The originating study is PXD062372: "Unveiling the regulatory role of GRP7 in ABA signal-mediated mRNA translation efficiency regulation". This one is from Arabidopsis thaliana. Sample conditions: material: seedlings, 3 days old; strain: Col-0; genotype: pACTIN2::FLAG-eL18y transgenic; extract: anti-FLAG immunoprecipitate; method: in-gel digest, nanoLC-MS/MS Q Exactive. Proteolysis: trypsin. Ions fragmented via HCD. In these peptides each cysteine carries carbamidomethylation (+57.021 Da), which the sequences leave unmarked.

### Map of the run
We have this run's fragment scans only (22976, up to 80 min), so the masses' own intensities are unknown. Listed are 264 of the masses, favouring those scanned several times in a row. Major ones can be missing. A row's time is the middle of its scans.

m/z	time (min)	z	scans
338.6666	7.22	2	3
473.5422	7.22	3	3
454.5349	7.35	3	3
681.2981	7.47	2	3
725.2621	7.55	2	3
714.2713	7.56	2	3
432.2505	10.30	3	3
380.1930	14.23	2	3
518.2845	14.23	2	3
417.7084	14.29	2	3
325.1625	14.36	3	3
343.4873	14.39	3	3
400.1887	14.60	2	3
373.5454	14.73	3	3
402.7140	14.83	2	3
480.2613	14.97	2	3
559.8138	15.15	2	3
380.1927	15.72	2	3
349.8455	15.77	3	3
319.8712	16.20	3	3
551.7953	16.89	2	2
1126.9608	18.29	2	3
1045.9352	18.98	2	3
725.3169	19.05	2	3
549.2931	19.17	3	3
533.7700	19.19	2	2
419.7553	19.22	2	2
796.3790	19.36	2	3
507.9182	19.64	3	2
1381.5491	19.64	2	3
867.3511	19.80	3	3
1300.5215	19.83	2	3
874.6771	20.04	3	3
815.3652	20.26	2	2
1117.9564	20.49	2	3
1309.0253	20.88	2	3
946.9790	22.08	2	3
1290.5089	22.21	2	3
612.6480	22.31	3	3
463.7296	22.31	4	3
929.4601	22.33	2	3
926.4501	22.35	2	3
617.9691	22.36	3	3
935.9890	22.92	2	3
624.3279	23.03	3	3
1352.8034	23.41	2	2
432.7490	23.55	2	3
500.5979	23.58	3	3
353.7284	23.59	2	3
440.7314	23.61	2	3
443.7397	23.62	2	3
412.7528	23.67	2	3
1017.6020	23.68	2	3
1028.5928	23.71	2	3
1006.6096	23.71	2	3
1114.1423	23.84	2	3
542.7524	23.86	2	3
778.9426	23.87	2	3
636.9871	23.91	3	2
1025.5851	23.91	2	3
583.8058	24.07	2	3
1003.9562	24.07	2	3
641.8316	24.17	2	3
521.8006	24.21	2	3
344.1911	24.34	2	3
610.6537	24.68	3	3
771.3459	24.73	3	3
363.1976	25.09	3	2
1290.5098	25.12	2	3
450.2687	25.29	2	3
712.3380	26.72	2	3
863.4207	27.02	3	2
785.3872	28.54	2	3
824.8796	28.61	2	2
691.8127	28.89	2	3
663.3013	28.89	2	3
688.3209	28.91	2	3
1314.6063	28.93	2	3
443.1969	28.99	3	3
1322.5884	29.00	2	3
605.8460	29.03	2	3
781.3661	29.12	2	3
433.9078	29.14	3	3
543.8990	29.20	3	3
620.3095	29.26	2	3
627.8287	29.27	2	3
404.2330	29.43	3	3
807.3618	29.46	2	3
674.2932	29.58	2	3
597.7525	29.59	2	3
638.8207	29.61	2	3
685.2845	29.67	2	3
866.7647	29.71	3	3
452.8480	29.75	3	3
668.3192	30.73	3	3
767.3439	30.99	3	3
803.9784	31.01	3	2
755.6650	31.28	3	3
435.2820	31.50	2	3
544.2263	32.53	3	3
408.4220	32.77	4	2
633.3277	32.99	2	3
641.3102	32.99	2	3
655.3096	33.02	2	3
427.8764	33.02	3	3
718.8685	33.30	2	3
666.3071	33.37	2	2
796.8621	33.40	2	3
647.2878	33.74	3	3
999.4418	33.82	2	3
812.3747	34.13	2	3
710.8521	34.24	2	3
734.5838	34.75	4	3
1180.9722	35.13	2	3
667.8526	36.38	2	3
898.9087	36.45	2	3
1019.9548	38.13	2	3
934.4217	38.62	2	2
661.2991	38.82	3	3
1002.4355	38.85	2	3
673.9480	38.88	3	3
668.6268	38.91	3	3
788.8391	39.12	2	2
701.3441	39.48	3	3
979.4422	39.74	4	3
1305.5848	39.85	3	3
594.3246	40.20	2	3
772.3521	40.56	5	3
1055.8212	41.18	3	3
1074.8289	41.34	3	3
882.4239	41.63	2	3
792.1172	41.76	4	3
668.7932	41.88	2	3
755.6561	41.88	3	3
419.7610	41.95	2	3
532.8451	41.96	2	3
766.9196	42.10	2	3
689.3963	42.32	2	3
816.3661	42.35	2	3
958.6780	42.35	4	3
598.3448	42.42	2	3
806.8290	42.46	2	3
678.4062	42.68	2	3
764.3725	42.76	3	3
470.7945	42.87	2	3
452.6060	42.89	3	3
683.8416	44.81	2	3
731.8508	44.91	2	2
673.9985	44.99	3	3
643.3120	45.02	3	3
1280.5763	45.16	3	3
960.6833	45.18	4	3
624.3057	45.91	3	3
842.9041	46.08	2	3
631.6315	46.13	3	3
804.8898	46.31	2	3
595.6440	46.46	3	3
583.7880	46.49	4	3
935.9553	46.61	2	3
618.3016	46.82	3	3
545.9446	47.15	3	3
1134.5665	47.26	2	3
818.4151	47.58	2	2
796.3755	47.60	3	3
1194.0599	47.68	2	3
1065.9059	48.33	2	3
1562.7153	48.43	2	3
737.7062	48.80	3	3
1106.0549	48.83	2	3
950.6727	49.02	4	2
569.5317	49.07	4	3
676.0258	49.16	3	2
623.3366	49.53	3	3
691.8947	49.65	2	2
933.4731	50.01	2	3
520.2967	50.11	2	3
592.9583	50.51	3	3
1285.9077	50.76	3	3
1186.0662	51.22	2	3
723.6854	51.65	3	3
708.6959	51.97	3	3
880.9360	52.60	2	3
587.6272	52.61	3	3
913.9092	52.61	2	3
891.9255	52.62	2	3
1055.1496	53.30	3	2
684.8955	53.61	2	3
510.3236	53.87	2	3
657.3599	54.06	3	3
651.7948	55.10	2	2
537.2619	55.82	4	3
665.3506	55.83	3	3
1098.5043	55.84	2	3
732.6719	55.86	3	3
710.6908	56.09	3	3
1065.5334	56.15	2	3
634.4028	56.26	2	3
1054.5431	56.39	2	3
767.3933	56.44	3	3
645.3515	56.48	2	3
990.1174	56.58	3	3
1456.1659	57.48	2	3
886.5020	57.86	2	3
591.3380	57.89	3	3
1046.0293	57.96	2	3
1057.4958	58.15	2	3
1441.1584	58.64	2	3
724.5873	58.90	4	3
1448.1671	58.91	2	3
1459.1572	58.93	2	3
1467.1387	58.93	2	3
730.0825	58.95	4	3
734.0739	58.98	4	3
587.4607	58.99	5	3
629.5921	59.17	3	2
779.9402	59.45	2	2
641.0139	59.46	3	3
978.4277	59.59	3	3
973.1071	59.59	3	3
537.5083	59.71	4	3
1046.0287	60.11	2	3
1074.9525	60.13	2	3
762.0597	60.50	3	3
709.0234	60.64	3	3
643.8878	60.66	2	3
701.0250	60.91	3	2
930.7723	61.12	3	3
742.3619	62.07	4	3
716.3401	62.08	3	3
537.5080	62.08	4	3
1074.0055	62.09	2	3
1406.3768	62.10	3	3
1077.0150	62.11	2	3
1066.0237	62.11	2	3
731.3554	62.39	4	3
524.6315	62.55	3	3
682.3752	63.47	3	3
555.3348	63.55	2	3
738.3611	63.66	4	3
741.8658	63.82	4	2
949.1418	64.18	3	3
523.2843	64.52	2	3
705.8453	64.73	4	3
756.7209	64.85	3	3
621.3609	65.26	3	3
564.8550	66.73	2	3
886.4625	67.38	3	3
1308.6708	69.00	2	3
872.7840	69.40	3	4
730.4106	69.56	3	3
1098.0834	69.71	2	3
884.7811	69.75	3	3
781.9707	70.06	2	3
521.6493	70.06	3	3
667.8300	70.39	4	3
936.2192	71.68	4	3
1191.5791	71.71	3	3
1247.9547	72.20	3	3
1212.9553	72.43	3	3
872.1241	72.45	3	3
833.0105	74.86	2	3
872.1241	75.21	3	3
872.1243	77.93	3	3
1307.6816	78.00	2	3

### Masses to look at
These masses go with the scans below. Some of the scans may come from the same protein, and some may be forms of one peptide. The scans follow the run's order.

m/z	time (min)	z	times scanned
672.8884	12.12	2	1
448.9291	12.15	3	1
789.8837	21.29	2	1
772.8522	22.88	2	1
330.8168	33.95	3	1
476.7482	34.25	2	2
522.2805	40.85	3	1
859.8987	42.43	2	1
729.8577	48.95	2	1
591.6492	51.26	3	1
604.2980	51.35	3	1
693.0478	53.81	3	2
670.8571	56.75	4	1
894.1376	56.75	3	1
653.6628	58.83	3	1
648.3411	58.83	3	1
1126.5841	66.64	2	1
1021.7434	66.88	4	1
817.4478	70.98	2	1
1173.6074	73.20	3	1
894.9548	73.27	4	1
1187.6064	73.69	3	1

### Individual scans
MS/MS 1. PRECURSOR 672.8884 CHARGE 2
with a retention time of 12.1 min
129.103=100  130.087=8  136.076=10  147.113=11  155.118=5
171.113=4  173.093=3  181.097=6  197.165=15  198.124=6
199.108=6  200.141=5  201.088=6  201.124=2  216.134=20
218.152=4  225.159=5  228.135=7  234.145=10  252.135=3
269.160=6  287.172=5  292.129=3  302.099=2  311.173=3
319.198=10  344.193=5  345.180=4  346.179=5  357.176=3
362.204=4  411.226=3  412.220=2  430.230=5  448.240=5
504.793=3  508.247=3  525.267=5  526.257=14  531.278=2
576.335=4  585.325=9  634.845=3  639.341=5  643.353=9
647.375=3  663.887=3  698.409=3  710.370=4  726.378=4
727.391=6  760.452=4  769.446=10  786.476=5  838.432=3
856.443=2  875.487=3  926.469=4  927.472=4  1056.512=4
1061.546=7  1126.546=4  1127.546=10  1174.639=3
Best hit: KEIVEIGKEATK
Probability: 0.90
Protein: Cytochrome P450, family 705, subfamily A, polypeptide 21 (CYP705A21, Q9LJY6)
Peaks accounted for:
129.10  y(1)-H2O
147.11  y(1)
769.45  b(7)
319.20  y(3)
130.09  y(1)-NH3
430.23  y(4)-H2O
448.24  y(4)
576.34  y(5)
663.89  precursor-H2O²⁺
504.79  b(9)-H2O²⁺
875.49  y(8)

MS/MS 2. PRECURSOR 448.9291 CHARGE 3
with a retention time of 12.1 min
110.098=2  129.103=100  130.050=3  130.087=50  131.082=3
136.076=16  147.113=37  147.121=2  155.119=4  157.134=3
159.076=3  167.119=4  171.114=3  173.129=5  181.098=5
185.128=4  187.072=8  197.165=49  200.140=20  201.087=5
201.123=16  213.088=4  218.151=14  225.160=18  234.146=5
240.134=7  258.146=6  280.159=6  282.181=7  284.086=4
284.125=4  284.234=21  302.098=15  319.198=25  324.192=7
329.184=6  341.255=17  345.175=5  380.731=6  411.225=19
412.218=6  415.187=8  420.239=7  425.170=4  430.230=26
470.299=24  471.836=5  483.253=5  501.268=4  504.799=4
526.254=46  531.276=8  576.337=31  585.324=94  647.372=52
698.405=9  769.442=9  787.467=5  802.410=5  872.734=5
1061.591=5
Same neutral mass as scan 1, at another charge and at about the same time. Recurring here: scan 1's b(7), y(1), y(3) and y(5).
Best hit: KEIVEIGKEATK
Probability: 0.80
Other possibilities: KEIVEIGKETAK (confidence 0.10)
These differ by one swap of neighbours.
Protein: Cytochrome P450, family 705, subfamily A, polypeptide 21 (CYP705A21, Q9LJY6), if the peptide is right
Peaks accounted for (first sequence):
129.10  y(1)-H2O
130.09  y(1)-NH3
147.11  y(1)
576.34  y(5)
430.23  y(4)-H2O
319.20  y(3)
470.30  b(4)
769.44  b(7)
240.13  b(2)-H2O
329.18  int(KEA)
258.15  b(2)
280.16  y(5)-NH3²⁺

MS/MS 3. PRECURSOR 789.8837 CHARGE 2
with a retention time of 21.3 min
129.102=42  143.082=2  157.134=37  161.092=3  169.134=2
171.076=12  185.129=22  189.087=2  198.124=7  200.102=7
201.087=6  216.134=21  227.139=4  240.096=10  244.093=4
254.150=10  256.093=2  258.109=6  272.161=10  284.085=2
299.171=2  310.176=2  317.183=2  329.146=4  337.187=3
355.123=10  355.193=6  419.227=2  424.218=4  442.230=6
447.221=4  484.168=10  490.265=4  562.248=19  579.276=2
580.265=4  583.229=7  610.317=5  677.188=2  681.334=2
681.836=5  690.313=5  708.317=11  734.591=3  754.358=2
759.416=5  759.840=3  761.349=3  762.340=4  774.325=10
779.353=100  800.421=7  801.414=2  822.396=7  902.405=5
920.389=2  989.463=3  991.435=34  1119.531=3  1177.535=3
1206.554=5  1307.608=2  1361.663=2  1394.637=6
Best hit: ALSTSKPDPVVEDQA with a sodium ion in place of a proton (+21.982 Da) (unlocalised)
Probability: 0.90
Protein: Small ribosomal subunit protein uS5x (RPS2C, P49688)
Peaks accounted for:
779.35  y(7)
157.13  a(2)
991.44  y(9)
185.13  b(2)
216.13  int(SK)
562.25  int(PVVED[Cation:Na])
171.08  int(ST-H2O)
355.12  y(3)
272.16  b(3)
254.15  b(3)-H2O
484.17  y(4)
583.23  y(5)
198.12  int(SK-H2O)
200.10  y(2)-H2O
800.42  b(8)
355.19  b(4)-H2O
442.23  b(5)-H2O
1394.64  y(13)
201.09  y(2)-NH3
1206.55  y(11)
490.27  b(10)-NH3²⁺
762.34  y(7)-NH3
1119.53  y(10)
161.09  int(ST-CO)
761.35  y(7)-H2O
1307.61  y(12)
189.09  int(ST)
1361.66  b(13)
754.36  y(14)²⁺
681.33  b(13)²⁺
317.18  int(TSK)
299.17  int(TSK-H2O)

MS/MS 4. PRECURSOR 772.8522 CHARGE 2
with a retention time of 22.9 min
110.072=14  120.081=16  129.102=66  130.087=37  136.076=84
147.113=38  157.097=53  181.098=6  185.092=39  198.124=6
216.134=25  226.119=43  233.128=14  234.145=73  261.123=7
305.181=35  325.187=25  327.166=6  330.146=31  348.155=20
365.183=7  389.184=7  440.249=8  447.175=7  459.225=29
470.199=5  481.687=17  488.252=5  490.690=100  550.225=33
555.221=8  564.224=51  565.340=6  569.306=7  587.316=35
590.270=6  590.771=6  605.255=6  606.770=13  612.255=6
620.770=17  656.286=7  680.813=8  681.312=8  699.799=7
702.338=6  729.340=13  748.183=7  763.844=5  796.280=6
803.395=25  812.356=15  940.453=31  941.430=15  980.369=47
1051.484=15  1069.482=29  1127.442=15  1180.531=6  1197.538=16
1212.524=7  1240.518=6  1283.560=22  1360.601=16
Best hit: SPYQEHTDFLASK with a sodium ion in place of a proton (+21.982 Da) (unlocalised)
Probability: 0.90
Protein: Small ribosomal subunit protein uS5x (RPS2C, P49688)
Peaks accounted for:
490.69  b(8)²⁺
136.08  immonium Y
234.15  y(2)
129.10  y(1)-H2O
157.10  a(2)
564.22  b(9)²⁺
980.37  b(8)
185.09  b(2)
147.11  y(1)
130.09  y(1)-NH3
305.18  y(3)
330.15  b(3)-H2O
940.45  y(8)
1069.48  y(9)
216.13  y(2)-H2O
803.40  y(7)
348.16  b(3)
620.77  b(10)²⁺
481.69  b(8)-H2O²⁺
1197.54  y(10)
1360.60  y(11)
120.08  immonium F
1051.48  y(9)-H2O
1127.44  b(9)
233.13  int(PY-CO)
110.07  immonium H
729.34  y(12)²⁺
555.22  b(9)-H2O²⁺
680.81  y(11)²⁺
681.31  y(11)²⁺ M+1
389.18  int(PYQ)
1212.52  a(10)
699.80  b(12)²⁺
261.12  int(PY)
656.29  b(11)²⁺
702.34  y(6)
590.77  y(10)-NH3²⁺
565.34  y(5)
1240.52  b(10)
612.26  b(10)-NH3²⁺
590.27  y(10)-H2O²⁺
605.26  b(5)
1180.53  y(10)-NH3
763.84  precursor-H2O²⁺

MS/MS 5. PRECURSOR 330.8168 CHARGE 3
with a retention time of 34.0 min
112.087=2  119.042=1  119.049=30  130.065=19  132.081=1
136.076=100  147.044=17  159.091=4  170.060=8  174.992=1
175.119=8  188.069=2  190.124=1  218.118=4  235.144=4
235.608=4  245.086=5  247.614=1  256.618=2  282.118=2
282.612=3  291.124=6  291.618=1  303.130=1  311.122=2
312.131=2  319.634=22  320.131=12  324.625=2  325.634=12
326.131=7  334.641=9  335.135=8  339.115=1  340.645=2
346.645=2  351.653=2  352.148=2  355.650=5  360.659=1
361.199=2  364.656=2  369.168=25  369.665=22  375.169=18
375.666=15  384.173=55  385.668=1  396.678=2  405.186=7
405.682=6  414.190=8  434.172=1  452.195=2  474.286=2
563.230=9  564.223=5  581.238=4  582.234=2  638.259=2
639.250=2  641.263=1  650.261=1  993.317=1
Best hit: YVSELWR plus a calcium ion in place of two protons (+37.947 Da), site not determined
Probability: 0.75
Protein: Large ribosomal subunit protein eL15z (RPL15A, O23515) (or a close relative), if the peptide is right
Peaks accounted for:
136.08  immonium Y
414.19  y(6)²⁺
175.12  y(1)
405.19  y(6)-H2O²⁺
355.65  y(5)-H2O²⁺
159.09  immonium W
235.14  a(2)
364.66  y(5)²⁺
361.20  y(2)
112.09  immonium R-NH3
312.13  y(4)-H2O²⁺
474.29  y(3)

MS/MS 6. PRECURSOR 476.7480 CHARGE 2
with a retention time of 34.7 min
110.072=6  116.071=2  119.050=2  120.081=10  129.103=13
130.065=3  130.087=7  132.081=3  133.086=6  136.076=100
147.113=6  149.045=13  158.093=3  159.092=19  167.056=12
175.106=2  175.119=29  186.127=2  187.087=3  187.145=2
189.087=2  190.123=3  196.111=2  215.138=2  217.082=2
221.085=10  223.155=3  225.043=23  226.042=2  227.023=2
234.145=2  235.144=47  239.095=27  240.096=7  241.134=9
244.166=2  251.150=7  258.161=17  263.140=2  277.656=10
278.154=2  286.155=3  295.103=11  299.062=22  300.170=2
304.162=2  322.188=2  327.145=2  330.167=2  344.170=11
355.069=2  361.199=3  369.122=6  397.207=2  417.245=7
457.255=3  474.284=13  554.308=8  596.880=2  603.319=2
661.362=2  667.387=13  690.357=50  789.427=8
Best hit: YVSELWR
Probability: 0.99
Protein: Large ribosomal subunit protein eL15z (RPL15A, O23515) (or a close relative)
Peaks accounted for:
136.08  immonium Y
690.36  y(5)
235.14  a(2)
175.12  y(1)
159.09  immonium W
474.28  y(3)
344.17  y(2)-NH3
789.43  y(6)
158.09  y(1)-NH3
361.20  y(2)
457.26  y(3)-NH3
263.14  b(2)
217.08  int(SE)
330.17  int(SEL)
189.09  int(SE-CO)
300.17  int(LW)

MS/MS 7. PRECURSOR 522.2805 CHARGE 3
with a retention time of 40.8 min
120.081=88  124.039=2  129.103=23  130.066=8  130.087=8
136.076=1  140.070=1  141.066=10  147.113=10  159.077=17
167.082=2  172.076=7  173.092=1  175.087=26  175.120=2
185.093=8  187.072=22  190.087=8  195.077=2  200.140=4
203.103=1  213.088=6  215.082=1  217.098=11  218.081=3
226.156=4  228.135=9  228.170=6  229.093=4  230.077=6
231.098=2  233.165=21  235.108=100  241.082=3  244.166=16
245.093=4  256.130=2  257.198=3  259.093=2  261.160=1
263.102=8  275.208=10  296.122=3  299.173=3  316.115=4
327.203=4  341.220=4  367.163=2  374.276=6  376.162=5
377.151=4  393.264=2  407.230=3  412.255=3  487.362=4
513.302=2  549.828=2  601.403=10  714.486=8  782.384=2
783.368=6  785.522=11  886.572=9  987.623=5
Best hit: DFGEETTALNIVKK
Probability: 0.99
Protein: Small ribosomal subunit protein eS12y (RPS12C, Q9SKZ3)
Peaks accounted for:
235.11  a(2)
120.08  immonium F
129.10  y(1)-H2O
187.07  int(GE)
159.08  int(GE-CO)
785.52  y(7)
275.21  y(2)
601.40  y(5)
147.11  y(1)
886.57  y(8)
228.14  int(LN)
263.10  b(2)
714.49  y(6)
185.09  int(TT-H2O)
130.09  y(1)-NH3
213.09  int(ET-H2O)
228.17  int(VK)
374.28  y(3)
987.62  y(9)
245.09  b(2)-H2O
200.14  int(LN-CO)
341.22  int(LNI)
316.12  int(GEE)
327.20  int(NIV)
487.36  y(4)
299.17  int(ALN)
241.08  int(EE-H2O)
412.26  int(ALNI)
257.20  y(2)-H2O
231.10  int(ET)
259.09  int(EE)
393.26  y(7)²⁺
549.83  y(10)-H2O²⁺
173.09  int(TA)
203.10  int(TT)

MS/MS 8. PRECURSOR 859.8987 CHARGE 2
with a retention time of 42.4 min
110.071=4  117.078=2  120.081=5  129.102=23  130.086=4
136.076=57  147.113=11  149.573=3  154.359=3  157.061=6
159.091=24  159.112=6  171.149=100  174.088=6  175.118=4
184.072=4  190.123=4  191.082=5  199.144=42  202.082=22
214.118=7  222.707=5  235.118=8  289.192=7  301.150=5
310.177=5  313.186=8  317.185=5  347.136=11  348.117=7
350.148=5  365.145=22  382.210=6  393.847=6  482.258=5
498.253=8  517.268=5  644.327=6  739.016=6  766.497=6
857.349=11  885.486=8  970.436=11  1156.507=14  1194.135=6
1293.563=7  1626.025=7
Best hit: VVNSYWLN[Deamidated]EDSTYK
Probability: 0.95
Protein: Large ribosomal subunit protein eL15z (RPL15A, O23515) (or a close relative)
Peaks accounted for:
171.15  a(2)
136.08  immonium Y
199.14  b(2)
159.09  immonium W
129.10  y(1)-H2O
202.08  int(NS)
365.15  int(NSY)
1156.51  y(9)
970.44  y(8)
147.11  y(1)
347.14  int(NSY-H2O)
857.35  y(7)
313.19  b(3)
498.25  y(4)
214.12  int(VN)
382.21  b(4)-H2O
174.09  int(NS-CO)
350.15  int(YW)
310.18  y(2)
301.15  int(VNS)
184.07  int(NS-H2O)
130.09  y(1)-NH3

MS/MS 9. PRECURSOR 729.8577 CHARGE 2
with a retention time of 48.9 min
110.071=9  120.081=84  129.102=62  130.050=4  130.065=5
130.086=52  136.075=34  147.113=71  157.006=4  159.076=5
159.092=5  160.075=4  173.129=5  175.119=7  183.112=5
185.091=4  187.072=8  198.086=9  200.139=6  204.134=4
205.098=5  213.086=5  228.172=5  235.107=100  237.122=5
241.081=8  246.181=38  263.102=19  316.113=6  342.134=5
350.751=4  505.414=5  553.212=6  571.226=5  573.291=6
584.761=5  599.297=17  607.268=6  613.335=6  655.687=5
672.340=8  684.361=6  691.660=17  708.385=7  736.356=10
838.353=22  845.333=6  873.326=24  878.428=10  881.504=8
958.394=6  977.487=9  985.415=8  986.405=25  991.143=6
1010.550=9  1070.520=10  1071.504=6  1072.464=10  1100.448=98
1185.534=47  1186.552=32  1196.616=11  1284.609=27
Best hit: DFGEETTALNIVK plus a sodium ion in place of a proton (+21.982 Da), site not determined
Probability: 0.90
Protein: Small ribosomal subunit protein eS12y (RPS12C, Q9SKZ3)
Peaks accounted for:
235.11  a(2)
1100.45  b(10)
120.08  immonium F
147.11  y(1)
129.10  y(1)-H2O
130.09  y(1)-NH3
246.18  y(2)
986.41  b(9)
873.33  b(8)
263.10  b(2)
1196.62  y(11)
1010.55  y(9)
672.34  y(12)²⁺
187.07  int(GE)
845.33  a(8)
205.10  int(FG)
159.08  int(GE-CO)
228.17  y(2)-H2O

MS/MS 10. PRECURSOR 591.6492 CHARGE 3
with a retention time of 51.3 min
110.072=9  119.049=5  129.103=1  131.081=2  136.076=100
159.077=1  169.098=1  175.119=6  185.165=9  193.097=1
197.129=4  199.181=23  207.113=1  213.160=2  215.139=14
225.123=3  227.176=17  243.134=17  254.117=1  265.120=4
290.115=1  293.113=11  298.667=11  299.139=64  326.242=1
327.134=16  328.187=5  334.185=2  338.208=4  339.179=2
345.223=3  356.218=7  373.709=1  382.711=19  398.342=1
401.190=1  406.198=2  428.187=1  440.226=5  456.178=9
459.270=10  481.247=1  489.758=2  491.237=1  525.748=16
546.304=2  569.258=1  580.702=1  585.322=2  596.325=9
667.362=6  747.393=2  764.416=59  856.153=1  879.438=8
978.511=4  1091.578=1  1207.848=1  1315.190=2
Best hit: YYEIILVDPAHNAVR
Probability: 0.99
Protein: Large ribosomal subunit protein eL15z (RPL15A, O23515) (or a close relative)
Peaks accounted for:
136.08  immonium Y
299.14  a(2)
764.42  y(7)
199.18  int(II-CO)
382.71  y(7)²⁺
227.18  int(II)
243.13  int(EI)
327.13  b(2)
215.14  int(EI-CO)
298.67  y(5)²⁺
293.11  int(YE)
459.27  y(4)
185.17  int(LV-CO)
596.33  y(5)
456.18  b(3)
110.07  immonium H
879.44  y(8)
356.22  int(EII)
667.36  y(6)
175.12  y(1)
440.23  y(8)²⁺
328.19  int(LVD)
265.12  int(YE-CO)
338.21  int(EII-H2O)
978.51  y(9)
345.22  y(3)
225.12  int(EI-H2O)
489.76  y(9)²⁺
334.19  y(6)²⁺
406.20  int(YEI)
747.39  y(7)-NH3
213.16  int(LV)
546.30  y(10)²⁺
1091.58  y(10)
491.24  int(PAHNA)
569.26  b(4)
169.10  int(PA)
481.25  y(9)-NH3²⁺
326.24  int(ILV)
428.19  a(3)

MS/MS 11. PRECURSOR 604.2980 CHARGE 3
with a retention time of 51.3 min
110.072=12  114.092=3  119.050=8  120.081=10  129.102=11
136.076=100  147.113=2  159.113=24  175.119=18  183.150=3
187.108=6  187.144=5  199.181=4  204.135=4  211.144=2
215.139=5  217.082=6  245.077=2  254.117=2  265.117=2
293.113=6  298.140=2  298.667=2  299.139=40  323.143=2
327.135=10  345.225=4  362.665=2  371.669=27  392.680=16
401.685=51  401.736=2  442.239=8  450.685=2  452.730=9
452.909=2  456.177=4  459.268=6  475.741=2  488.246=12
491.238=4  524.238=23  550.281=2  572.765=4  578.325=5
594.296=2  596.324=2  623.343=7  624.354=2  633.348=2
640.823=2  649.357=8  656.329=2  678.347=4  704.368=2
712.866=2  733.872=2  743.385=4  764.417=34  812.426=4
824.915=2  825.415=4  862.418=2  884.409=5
Relative to scan 10, this peptide measures about 37.95 Da heavier. The peaks in common include scan 10's b(2), b(3), y(1), y(3), y(4), y(5), y(5)²⁺ and y(7).
Best hit: YYEIILVDPAHNAVR + a calcium ion in place of two protons (+37.947 Da) (site open)
Probability: 0.90
Protein: Large ribosomal subunit protein eL15z (RPL15A, O23515) (or a close relative)
Peaks accounted for:
136.08  immonium Y
299.14  a(2)
764.42  y(7)
175.12  y(1)
110.07  immonium H
327.14  b(2)
442.24  y(4)-NH3
459.27  y(4)
293.11  int(YE)
491.24  int(PAHNA)
456.18  b(3)
345.23  y(3)
596.32  y(5)
298.67  y(5)²⁺
733.87  y(13)-H2O²⁺
265.12  int(YE-CO)
450.69  y(8)-NH3²⁺

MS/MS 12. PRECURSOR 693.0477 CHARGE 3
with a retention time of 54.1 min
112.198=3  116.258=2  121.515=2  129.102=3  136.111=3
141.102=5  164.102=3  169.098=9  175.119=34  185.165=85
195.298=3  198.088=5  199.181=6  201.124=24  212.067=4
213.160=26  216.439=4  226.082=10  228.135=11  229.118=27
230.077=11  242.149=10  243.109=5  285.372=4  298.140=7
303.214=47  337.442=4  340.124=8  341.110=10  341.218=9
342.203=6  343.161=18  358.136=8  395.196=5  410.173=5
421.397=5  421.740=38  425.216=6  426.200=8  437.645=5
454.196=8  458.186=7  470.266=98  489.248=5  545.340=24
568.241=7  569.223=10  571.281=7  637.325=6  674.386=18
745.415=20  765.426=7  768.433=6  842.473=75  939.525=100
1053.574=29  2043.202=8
Best hit: VLQNDIDLLNPPAELEKR
Probability: 0.99
Protein: Small ribosomal subunit protein eS27z (RPS27A, O64650) (or a close relative)
Peaks accounted for:
939.53  y(8)
470.27  y(8)²⁺
185.17  a(2)
842.47  y(7)
303.21  y(2)
421.74  y(7)²⁺
175.12  y(1)
1053.57  y(9)
229.12  int(DI)
213.16  b(2)
201.12  int(DI-CO)
545.34  y(4)
745.42  y(6)
674.39  y(5)
343.16  int(NDI)
230.08  int(ND)
228.14  int(LN)
242.15  int(LQ)
341.22  b(3)
169.10  int(PA)
358.14  int(QND)
298.14  int(PAE)
458.19  int(NDID)
342.20  int(IDL)
141.10  int(PA-CO)
243.11  int(QN)

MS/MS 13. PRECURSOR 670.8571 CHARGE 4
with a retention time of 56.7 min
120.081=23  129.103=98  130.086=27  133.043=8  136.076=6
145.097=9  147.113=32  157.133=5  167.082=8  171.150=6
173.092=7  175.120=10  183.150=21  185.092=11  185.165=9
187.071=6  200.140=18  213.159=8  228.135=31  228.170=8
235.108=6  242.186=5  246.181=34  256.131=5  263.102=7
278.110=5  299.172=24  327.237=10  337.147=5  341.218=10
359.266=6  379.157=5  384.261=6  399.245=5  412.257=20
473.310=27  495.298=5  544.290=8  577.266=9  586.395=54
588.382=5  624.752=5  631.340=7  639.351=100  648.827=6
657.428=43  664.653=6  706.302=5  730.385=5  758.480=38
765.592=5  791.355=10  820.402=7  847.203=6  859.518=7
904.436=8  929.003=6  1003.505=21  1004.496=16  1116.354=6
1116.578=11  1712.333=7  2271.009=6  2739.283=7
Best hit: KVVGCSCLVIKDFGEETTALNIVK
Probability: 0.99
Protein: Small ribosomal subunit protein eS12y (RPS12C, Q9SKZ3)
Peaks accounted for:
129.10  y(1)-H2O
586.40  y(5)
657.43  y(6)
758.48  y(7)
246.18  y(2)
147.11  y(1)
130.09  y(1)-NH3
473.31  y(4)
299.17  int(ALN)
120.08  immonium F
1003.51  b(9)
412.26  int(ALNI)
1116.58  b(10)
327.24  b(3)
341.22  int(LNI)
791.36  b(7)
544.29  b(5)
904.44  b(8)
228.17  b(2)
133.04  immonium C(cam)
859.52  y(8)
384.26  b(4)
359.27  y(3)

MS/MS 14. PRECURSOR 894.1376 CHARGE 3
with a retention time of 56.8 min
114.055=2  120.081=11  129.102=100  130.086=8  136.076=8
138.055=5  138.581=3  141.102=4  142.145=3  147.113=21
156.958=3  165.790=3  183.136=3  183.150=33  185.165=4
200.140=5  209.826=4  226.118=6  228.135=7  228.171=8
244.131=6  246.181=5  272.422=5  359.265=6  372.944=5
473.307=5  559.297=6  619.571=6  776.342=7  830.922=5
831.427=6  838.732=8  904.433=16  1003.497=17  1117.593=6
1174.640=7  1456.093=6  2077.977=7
The same neutral mass as scan 13, at another charge and at about the same time. Shared peaks include scan 13's b(2), b(8), b(9), y(1), y(2), y(3) and y(4).
Best hit: KVVGCSCLVIKDFGEETTALNIVK
Probability: 0.90
Protein: Small ribosomal subunit protein eS12y (RPS12C, Q9SKZ3)
Peaks accounted for:
129.10  y(1)-H2O
147.11  y(1)
1003.50  b(9)
904.43  b(8)
120.08  immonium F
228.17  b(2)
130.09  y(1)-NH3
1174.64  y(11)
2077.98  b(19)-NH3
1117.59  y(10)
359.27  y(3)
246.18  y(2)
473.31  y(4)

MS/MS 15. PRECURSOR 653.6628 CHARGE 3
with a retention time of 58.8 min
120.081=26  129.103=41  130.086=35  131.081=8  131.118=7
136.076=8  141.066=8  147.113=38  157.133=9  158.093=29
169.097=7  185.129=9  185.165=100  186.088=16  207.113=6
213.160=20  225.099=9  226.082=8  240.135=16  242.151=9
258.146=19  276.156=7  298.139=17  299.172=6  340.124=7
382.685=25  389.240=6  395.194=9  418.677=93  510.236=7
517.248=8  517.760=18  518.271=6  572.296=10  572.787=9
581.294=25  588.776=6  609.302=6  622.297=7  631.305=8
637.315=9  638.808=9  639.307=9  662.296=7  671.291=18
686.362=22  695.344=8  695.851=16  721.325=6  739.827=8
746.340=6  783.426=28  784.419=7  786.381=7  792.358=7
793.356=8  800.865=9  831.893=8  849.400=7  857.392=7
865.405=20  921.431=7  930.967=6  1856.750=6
Best hit: VLQNDIDLLNPPAELEK + a calcium ion in place of two protons (+37.947 Da) (site open)
Probability: 0.90
Protein: Small ribosomal subunit protein eS27z (RPS27A, O64650) (or a close relative)
Peaks accounted for:
185.17  a(2)
129.10  y(1)-H2O
147.11  y(1)
130.09  y(1)-NH3
783.43  y(7)
865.41  y(15)-NH3²⁺
213.16  b(2)
258.15  y(2)-H2O
298.14  int(PAE)
572.30  y(5)-NH3
395.19  int(PPAE)
637.32  int(PPAELE)
639.31  y(11)²⁺ M+1
638.81  y(11)²⁺
695.34  y(12)²⁺
276.16  y(2)
389.24  y(3)

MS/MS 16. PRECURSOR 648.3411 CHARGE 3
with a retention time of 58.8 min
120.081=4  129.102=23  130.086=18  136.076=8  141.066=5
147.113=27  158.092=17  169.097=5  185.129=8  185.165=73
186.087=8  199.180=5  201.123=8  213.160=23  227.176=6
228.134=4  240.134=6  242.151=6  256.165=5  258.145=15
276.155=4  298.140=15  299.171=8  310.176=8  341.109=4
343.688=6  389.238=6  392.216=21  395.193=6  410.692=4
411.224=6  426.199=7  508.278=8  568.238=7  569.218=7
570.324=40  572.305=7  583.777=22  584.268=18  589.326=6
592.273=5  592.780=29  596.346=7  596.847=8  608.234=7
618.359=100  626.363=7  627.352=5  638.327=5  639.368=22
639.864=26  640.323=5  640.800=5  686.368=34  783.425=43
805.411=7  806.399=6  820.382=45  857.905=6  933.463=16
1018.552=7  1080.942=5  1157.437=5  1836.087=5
Compared with scan 15, the neutral mass is about 15.97 Da lighter. The peaks in common include that scan's b(2), y(1), y(2), y(3) and y(7).
Best hit: VLQNDIDLLNPPAELEK, carrying a sodium ion in place of a proton (+21.982 Da) at an undetermined site
Probability: 0.90
Protein: Small ribosomal subunit protein eS27z (RPS27A, O64650) (or a close relative)
Peaks accounted for:
185.17  a(2)
820.38  b(7)
783.43  y(7)
686.37  y(6)
147.11  y(1)
129.10  y(1)-H2O
213.16  b(2)
392.22  y(7)²⁺
130.09  y(1)-NH3
933.46  b(8)
298.14  int(PAE)
258.15  y(2)-H2O
508.28  int(PPAEL)
343.69  y(6)²⁺
411.22  int(PAEL)
395.19  int(PPAE)
389.24  y(3)
592.27  b(5)
276.16  y(2)

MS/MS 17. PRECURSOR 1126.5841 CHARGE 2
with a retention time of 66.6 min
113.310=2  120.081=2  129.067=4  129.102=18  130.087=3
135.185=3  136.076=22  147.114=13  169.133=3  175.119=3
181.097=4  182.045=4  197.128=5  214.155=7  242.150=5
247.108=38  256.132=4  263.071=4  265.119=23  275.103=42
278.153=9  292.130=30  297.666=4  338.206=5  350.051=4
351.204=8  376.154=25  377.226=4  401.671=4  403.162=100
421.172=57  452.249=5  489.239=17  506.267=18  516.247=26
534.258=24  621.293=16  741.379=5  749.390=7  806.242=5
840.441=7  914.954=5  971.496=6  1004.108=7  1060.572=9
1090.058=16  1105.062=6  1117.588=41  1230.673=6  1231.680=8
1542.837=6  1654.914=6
Best hit: EYQIIDM[Oxidation]LIGPTLKDEVMK
Probability: 0.99
Protein: Small ribosomal subunit protein uS5x (RPS2C, P49688)
Peaks accounted for:
403.16  b(3)-H2O
421.17  b(3)
275.10  b(2)-H2O
1117.59  y(10)
292.13  int(YQ)
516.25  b(4)-H2O
376.15  int(IDM[Oxidation])
534.26  b(4)
265.12  a(2)
136.08  immonium Y
129.10  y(1)-H2O
506.27  y(4)
489.24  y(4)-NH3
621.29  y(5)
147.11  y(1)
1060.57  y(9)
278.15  y(2)
1231.68  y(11) M+1
749.39  y(6)
214.16  int(QI-CO)
1230.67  y(11)
1654.91  y(15)-CH4SO
242.15  int(QI)
377.23  y(3)
263.07  int(DM[Oxidation])
256.13  int(GPT)
130.09  y(1)-NH3

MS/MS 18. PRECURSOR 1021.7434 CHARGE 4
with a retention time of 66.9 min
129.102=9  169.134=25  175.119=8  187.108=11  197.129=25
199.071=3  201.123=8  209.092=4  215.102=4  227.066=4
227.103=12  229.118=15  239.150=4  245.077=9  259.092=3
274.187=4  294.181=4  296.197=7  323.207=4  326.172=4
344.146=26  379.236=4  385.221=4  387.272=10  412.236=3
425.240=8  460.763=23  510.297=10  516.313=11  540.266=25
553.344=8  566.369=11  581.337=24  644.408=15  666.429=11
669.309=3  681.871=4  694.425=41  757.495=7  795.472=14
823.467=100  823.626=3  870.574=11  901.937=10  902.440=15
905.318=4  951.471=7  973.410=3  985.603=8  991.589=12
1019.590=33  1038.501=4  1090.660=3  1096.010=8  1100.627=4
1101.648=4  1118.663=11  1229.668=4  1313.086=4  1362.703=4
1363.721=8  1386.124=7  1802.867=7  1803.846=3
Best hit: VREPVIEPVVEDVEDSTDSSVGEEEEEDDLIKEIVR
Probability: 0.99
Protein: Similarity to ribosomal protein 30S subunit (Q9FLV3)
Peaks accounted for:
823.47  b(7)
694.43  b(6)
1019.59  b(9)
344.15  int(VED)
169.13  int(PV-CO)
197.13  int(PV)
540.27  int(PVVED)
581.34  b(5)
460.76  b(8)²⁺
644.41  y(5)
229.12  int(VE)
902.44  y(15)²⁺ M+1
795.47  a(7)
227.10  int(EP)
991.59  a(9)
516.31  y(4)
666.43  a(6)
187.11  int(SV)
1118.66  b(10)
870.57  y(7)
510.30  b(9)²⁺
387.27  y(3)
901.94  y(15)²⁺
245.08  int(ED)
985.60  y(8)
553.34  a(5)
175.12  y(1)
425.24  int(EPVV)
1096.01  y(19)²⁺
201.12  int(VE-CO)
757.50  y(6)
296.20  int(PVV)
951.47  y(16)²⁺
1802.87  y(15)
239.15  b(2)-NH3
326.17  int(EPV)
227.07  int(ED-H2O)
385.22  b(3)
1038.50  y(18)²⁺
274.19  y(2)
1100.63  y(9)
681.87  b(12)²⁺
1229.67  y(10)
209.09  int(EP-H2O)
215.10  int(DV)
1090.66  a(10)
412.24  b(7)²⁺
259.09  int(EE)

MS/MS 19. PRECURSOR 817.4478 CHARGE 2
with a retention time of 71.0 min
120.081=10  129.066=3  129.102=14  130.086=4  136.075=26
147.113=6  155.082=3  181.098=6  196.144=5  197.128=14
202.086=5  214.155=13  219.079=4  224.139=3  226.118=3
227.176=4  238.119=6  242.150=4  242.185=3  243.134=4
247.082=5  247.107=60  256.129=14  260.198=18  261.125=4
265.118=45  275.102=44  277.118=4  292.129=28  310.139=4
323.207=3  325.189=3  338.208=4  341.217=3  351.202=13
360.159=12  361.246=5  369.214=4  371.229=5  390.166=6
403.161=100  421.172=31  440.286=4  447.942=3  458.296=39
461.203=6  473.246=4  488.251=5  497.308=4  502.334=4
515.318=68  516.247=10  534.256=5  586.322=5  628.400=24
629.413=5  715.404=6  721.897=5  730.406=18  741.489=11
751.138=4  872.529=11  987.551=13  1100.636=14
Relative to scan 17, the neutral mass is about 618.27 Da lighter. Recurring here: scan 17's b(3), b(4) and y(1).
Best hit: EYQIIDMLIGPTLK
Probability: 0.99
Protein: Small ribosomal subunit protein uS5x (RPS2C, P49688)
Peaks accounted for:
403.16  b(3)-H2O
515.32  y(5)
265.12  a(2)
275.10  b(2)-H2O
458.30  y(4)
421.17  b(3)
292.13  int(YQ)
136.08  immonium Y
628.40  y(6)
260.20  y(2)
1100.64  y(10)
129.10  y(1)-H2O
256.13  int(GPT)
214.16  int(QI-CO)
987.55  y(9)
360.16  int(IDM)
741.49  y(7)
872.53  y(8)
516.25  b(4)-H2O
238.12  int(GPT-H2O)
147.11  y(1)
361.25  y(3)
534.26  b(4)
242.15  int(QI)
130.09  y(1)-NH3
369.21  int(IGPT)
227.18  int(II)
440.29  y(4)-H2O
497.31  y(5)-H2O
473.25  int(IIDM)
242.19  y(2)-H2O
155.08  int(GP)

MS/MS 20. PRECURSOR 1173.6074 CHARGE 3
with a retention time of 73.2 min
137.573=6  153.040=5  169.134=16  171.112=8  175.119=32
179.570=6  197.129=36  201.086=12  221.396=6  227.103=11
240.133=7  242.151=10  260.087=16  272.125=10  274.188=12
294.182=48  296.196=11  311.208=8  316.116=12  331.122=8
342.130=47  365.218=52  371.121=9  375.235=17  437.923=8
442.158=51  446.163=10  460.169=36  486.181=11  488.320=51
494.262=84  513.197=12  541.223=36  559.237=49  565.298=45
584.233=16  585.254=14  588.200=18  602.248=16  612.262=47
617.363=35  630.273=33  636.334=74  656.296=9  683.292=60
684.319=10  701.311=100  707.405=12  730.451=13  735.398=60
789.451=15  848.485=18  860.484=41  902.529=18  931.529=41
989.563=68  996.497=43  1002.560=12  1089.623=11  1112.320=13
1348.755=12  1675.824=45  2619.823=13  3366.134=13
Best hit: SGDEAVAAPVVPPVAEAAVIPEDMDVSTALELTVR
Probability: 0.90
Protein: Small ribosomal subunit protein eS12y (RPS12C, Q9SKZ3)
Peaks accounted for:
701.31  b(8)
494.26  int(PPVAE)
989.56  y(9)
365.22  int(PPVA)
442.16  b(5)-H2O
488.32  y(4)
559.24  b(6)
294.18  int(VPP)
342.13  int(PED)
612.26  b(7)-H2O
565.30  int(PPVAEA)
1675.82  y(15)
996.50  b(11)
197.13  int(PV)
460.17  b(5)
541.22  b(6)-H2O
617.36  y(5)
630.27  b(7)
175.12  y(1)
588.20  int(PEDMD)
902.53  y(8)
375.24  y(3)
169.13  int(PV-CO)
260.09  b(3)
730.45  y(6)
316.12  int(DEA)
201.09  int(EA)
274.19  y(2)
296.20  int(PVV)
227.10  int(PE)
242.15  int(AVA)
272.13  int(AEA)
371.12  b(4)-H2O
171.11  int(AV)
240.13  int(AAP)

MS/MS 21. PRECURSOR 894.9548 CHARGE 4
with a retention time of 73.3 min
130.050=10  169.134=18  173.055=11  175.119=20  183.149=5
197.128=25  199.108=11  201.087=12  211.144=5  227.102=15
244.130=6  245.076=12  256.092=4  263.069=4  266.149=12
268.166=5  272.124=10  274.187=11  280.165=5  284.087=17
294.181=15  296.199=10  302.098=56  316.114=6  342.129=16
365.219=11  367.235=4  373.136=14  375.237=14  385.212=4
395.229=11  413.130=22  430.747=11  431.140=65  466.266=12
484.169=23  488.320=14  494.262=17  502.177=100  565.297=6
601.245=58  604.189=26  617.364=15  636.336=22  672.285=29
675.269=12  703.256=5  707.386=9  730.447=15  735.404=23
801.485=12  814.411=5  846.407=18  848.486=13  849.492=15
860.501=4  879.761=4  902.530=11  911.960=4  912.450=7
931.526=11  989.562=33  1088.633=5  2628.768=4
Against scan 20, this peptide measures about 57.99 Da heavier. Recurring here: that scan's y(1), y(2), y(3), y(4), y(5), y(6), y(8) and y(9).
Best hit: [Acetyl]-SGDEAVAAPVVPPVAEAAVIPEDM[Oxidation]DVSTALELTVR
Probability: 0.99
Protein: Small ribosomal subunit protein eS12y (RPS12C, Q9SKZ3)
Peaks accounted for:
502.18  b(5)
431.14  b(4)
601.25  b(6)
302.10  b(3)
989.56  y(9)
672.29  b(7)
604.19  int(PEDM[Oxidation]D)
197.13  int(PV)
484.17  b(5)-H2O
413.13  b(4)-H2O
175.12  y(1)
846.41  y(15)²⁺
169.13  int(PV-CO)
284.09  b(3)-H2O
494.26  int(PPVAE)
342.13  int(PED)
294.18  int(VPP)
617.36  y(5)
730.45  y(6)
227.10  int(PE)
488.32  y(4)
373.14  int(GDEA)
375.24  y(3)
801.49  y(7)
245.08  int(DE)
201.09  int(EA)
902.53  y(8)
274.19  y(2)
173.06  int(GD)
365.22  int(PPVA)
199.11  int(PE-CO)
296.20  int(PVV)
272.12  int(AEA)
130.05  b(1)
316.11  int(DEA)
565.30  int(PPVAEA)
703.26  int(PEDM[Oxidation]DV)
1088.63  y(10)
814.41  y(15)-CH4SO²⁺
183.15  int(IP-CO)
211.14  int(IP)
268.17  int(APV)
367.24  int(APVV)
263.07  int(DM[Oxidation])

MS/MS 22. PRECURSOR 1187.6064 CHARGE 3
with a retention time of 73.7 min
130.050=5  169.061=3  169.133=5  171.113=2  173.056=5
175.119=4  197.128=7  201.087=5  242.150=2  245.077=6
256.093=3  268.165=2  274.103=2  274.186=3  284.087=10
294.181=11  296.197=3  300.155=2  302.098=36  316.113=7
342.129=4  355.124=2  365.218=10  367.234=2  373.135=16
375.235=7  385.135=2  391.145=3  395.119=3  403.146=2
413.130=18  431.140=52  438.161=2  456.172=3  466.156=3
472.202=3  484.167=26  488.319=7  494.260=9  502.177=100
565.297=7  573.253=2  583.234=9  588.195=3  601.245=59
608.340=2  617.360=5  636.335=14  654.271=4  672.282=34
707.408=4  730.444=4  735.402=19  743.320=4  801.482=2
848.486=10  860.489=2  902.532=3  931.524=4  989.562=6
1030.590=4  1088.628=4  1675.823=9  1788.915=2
Compared with scan 21, this peptide measures about 15.99 Da lighter. Recurring here: scan 21's y(3), y(4), y(5), y(6), y(7), y(8), y(9) and y(10).
Best hit: [Acetyl]-SGDEAVAAPVVPPVAEAAVIPEDMDVSTALELTVR
Probability: 0.99
Protein: Small ribosomal subunit protein eS12y (RPS12C, Q9SKZ3)
Peaks accounted for:
502.18  b(5)
601.25  b(6)
431.14  b(4)
302.10  b(3)
672.28  b(7)
484.17  b(5)-H2O
413.13  b(4)-H2O
373.14  int(GDEA)
294.18  int(VPP)
284.09  b(3)-H2O
365.22  int(PPVA)
494.26  int(PPVAE)
583.23  b(6)-H2O
1675.82  y(15)
316.11  int(DEA)
565.30  int(PPVAEA)
488.32  y(4)
197.13  int(PV)
375.24  y(3)
245.08  int(DE)
989.56  y(9)
173.06  int(GD)
130.05  b(1)
201.09  int(EA)
169.13  int(PV-CO)
617.36  y(5)
175.12  y(1)
342.13  int(PED)
743.32  b(8)
730.44  y(6)
1088.63  y(10)
654.27  b(7)-H2O
274.19  y(2)
902.53  y(8)
296.20  int(PVV)
588.20  int(PEDMD)
169.06  b(2)-H2O
268.17  int(APV)
801.48  y(7)
274.10  a(3)
1788.92  y(16)
242.15  int(AVA)
171.11  int(AV)
367.23  int(APVV)
573.25  a(6)
403.15  a(4)
300.16  int(EAV)

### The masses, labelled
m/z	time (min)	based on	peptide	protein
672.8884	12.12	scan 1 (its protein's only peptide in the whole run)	KEIVEIGKEATK	CYP705A21 (rests on one peptide)
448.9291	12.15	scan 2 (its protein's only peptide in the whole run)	KEIVEIGKEATK (uncertain)	CYP705A21, if the peptide is right (rests on one peptide)
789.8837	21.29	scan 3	ALSTSKPDPVVEDQA, carrying a sodium ion in place of a proton (+21.982 Da) at an undetermined site	RPS2C
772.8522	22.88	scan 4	SPYQEHTDFLASK with a sodium ion in place of a proton (+21.982 Da) (unlocalised)	RPS2C
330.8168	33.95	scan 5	YVSELWR, carrying a calcium ion in place of two protons (+37.947 Da) at an undetermined site (uncertain)	RPL15A (or a close relative), if the peptide is right
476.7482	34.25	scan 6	YVSELWR	RPL15A (or a close relative)
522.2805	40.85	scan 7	DFGEETTALNIVKK	RPS12C
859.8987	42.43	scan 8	VVNSYWLN[Deamidated]EDSTYK	RPL15A (or a close relative)
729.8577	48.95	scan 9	DFGEETTALNIVK plus a sodium ion in place of a proton (+21.982 Da), site not determined	RPS12C
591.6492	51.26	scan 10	YYEIILVDPAHNAVR	RPL15A (or a close relative)
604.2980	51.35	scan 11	YYEIILVDPAHNAVR with a calcium ion in place of two protons (+37.947 Da) (unlocalised)	RPL15A (or a close relative)
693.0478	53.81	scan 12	VLQNDIDLLNPPAELEKR	RPS27A (or a close relative)
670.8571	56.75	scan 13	KVVGCSCLVIKDFGEETTALNIVK	RPS12C
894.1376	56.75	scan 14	KVVGCSCLVIKDFGEETTALNIVK	RPS12C
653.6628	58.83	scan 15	VLQNDIDLLNPPAELEK with a calcium ion in place of two protons (+37.947 Da) (unlocalised)	RPS27A (or a close relative)
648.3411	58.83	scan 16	VLQNDIDLLNPPAELEK + a sodium ion in place of a proton (+21.982 Da) (site open)	RPS27A (or a close relative)
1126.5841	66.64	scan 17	EYQIIDM[Oxidation]LIGPTLKDEVMK	RPS2C
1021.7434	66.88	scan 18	VREPVIEPVVEDVEDSTDSSVGEEEEEDDLIKEIVR	Similarity to ribosomal protein 30S subunit (Q9FLV3)
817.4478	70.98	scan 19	EYQIIDMLIGPTLK	RPS2C
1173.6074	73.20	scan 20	SGDEAVAAPVVPPVAEAAVIPEDMDVSTALELTVR	RPS12C
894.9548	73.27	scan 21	[Acetyl]-SGDEAVAAPVVPPVAEAAVIPEDM[Oxidation]DVSTALELTVR	RPS12C
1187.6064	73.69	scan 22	[Acetyl]-SGDEAVAAPVVPPVAEAAVIPEDMDVSTALELTVR	RPS12C

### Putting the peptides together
- Scans 3, 4, 17 and 19: 4 peptides of Small ribosomal subunit protein uS5x (RPS2C, P49688). These scans cover residues 84-102 and 258-285 of its 285 residues.
- Scans 6, 8, 10 and 11: 3 peptides of Large ribosomal subunit protein eL15z (RPL15A, O23515). These scans cover residues 6-12 and 115-143 of its 204 residues. Each could also come from a close relative. Scan 5 may belong here too.
- Scans 7, 9, 13, 14, 20, 21 and 22: 4 peptides of Small ribosomal subunit protein eS12y (RPS12C, Q9SKZ3). These scans cover residues 2-36 and 115-139 of its 144 residues.
- Scans 12, 15 and 16: 2 peptides of Small ribosomal subunit protein eS27z (RPS27A, O64650). These scans cover residues 2-19 of its 84 residues. Each could also come from a close relative.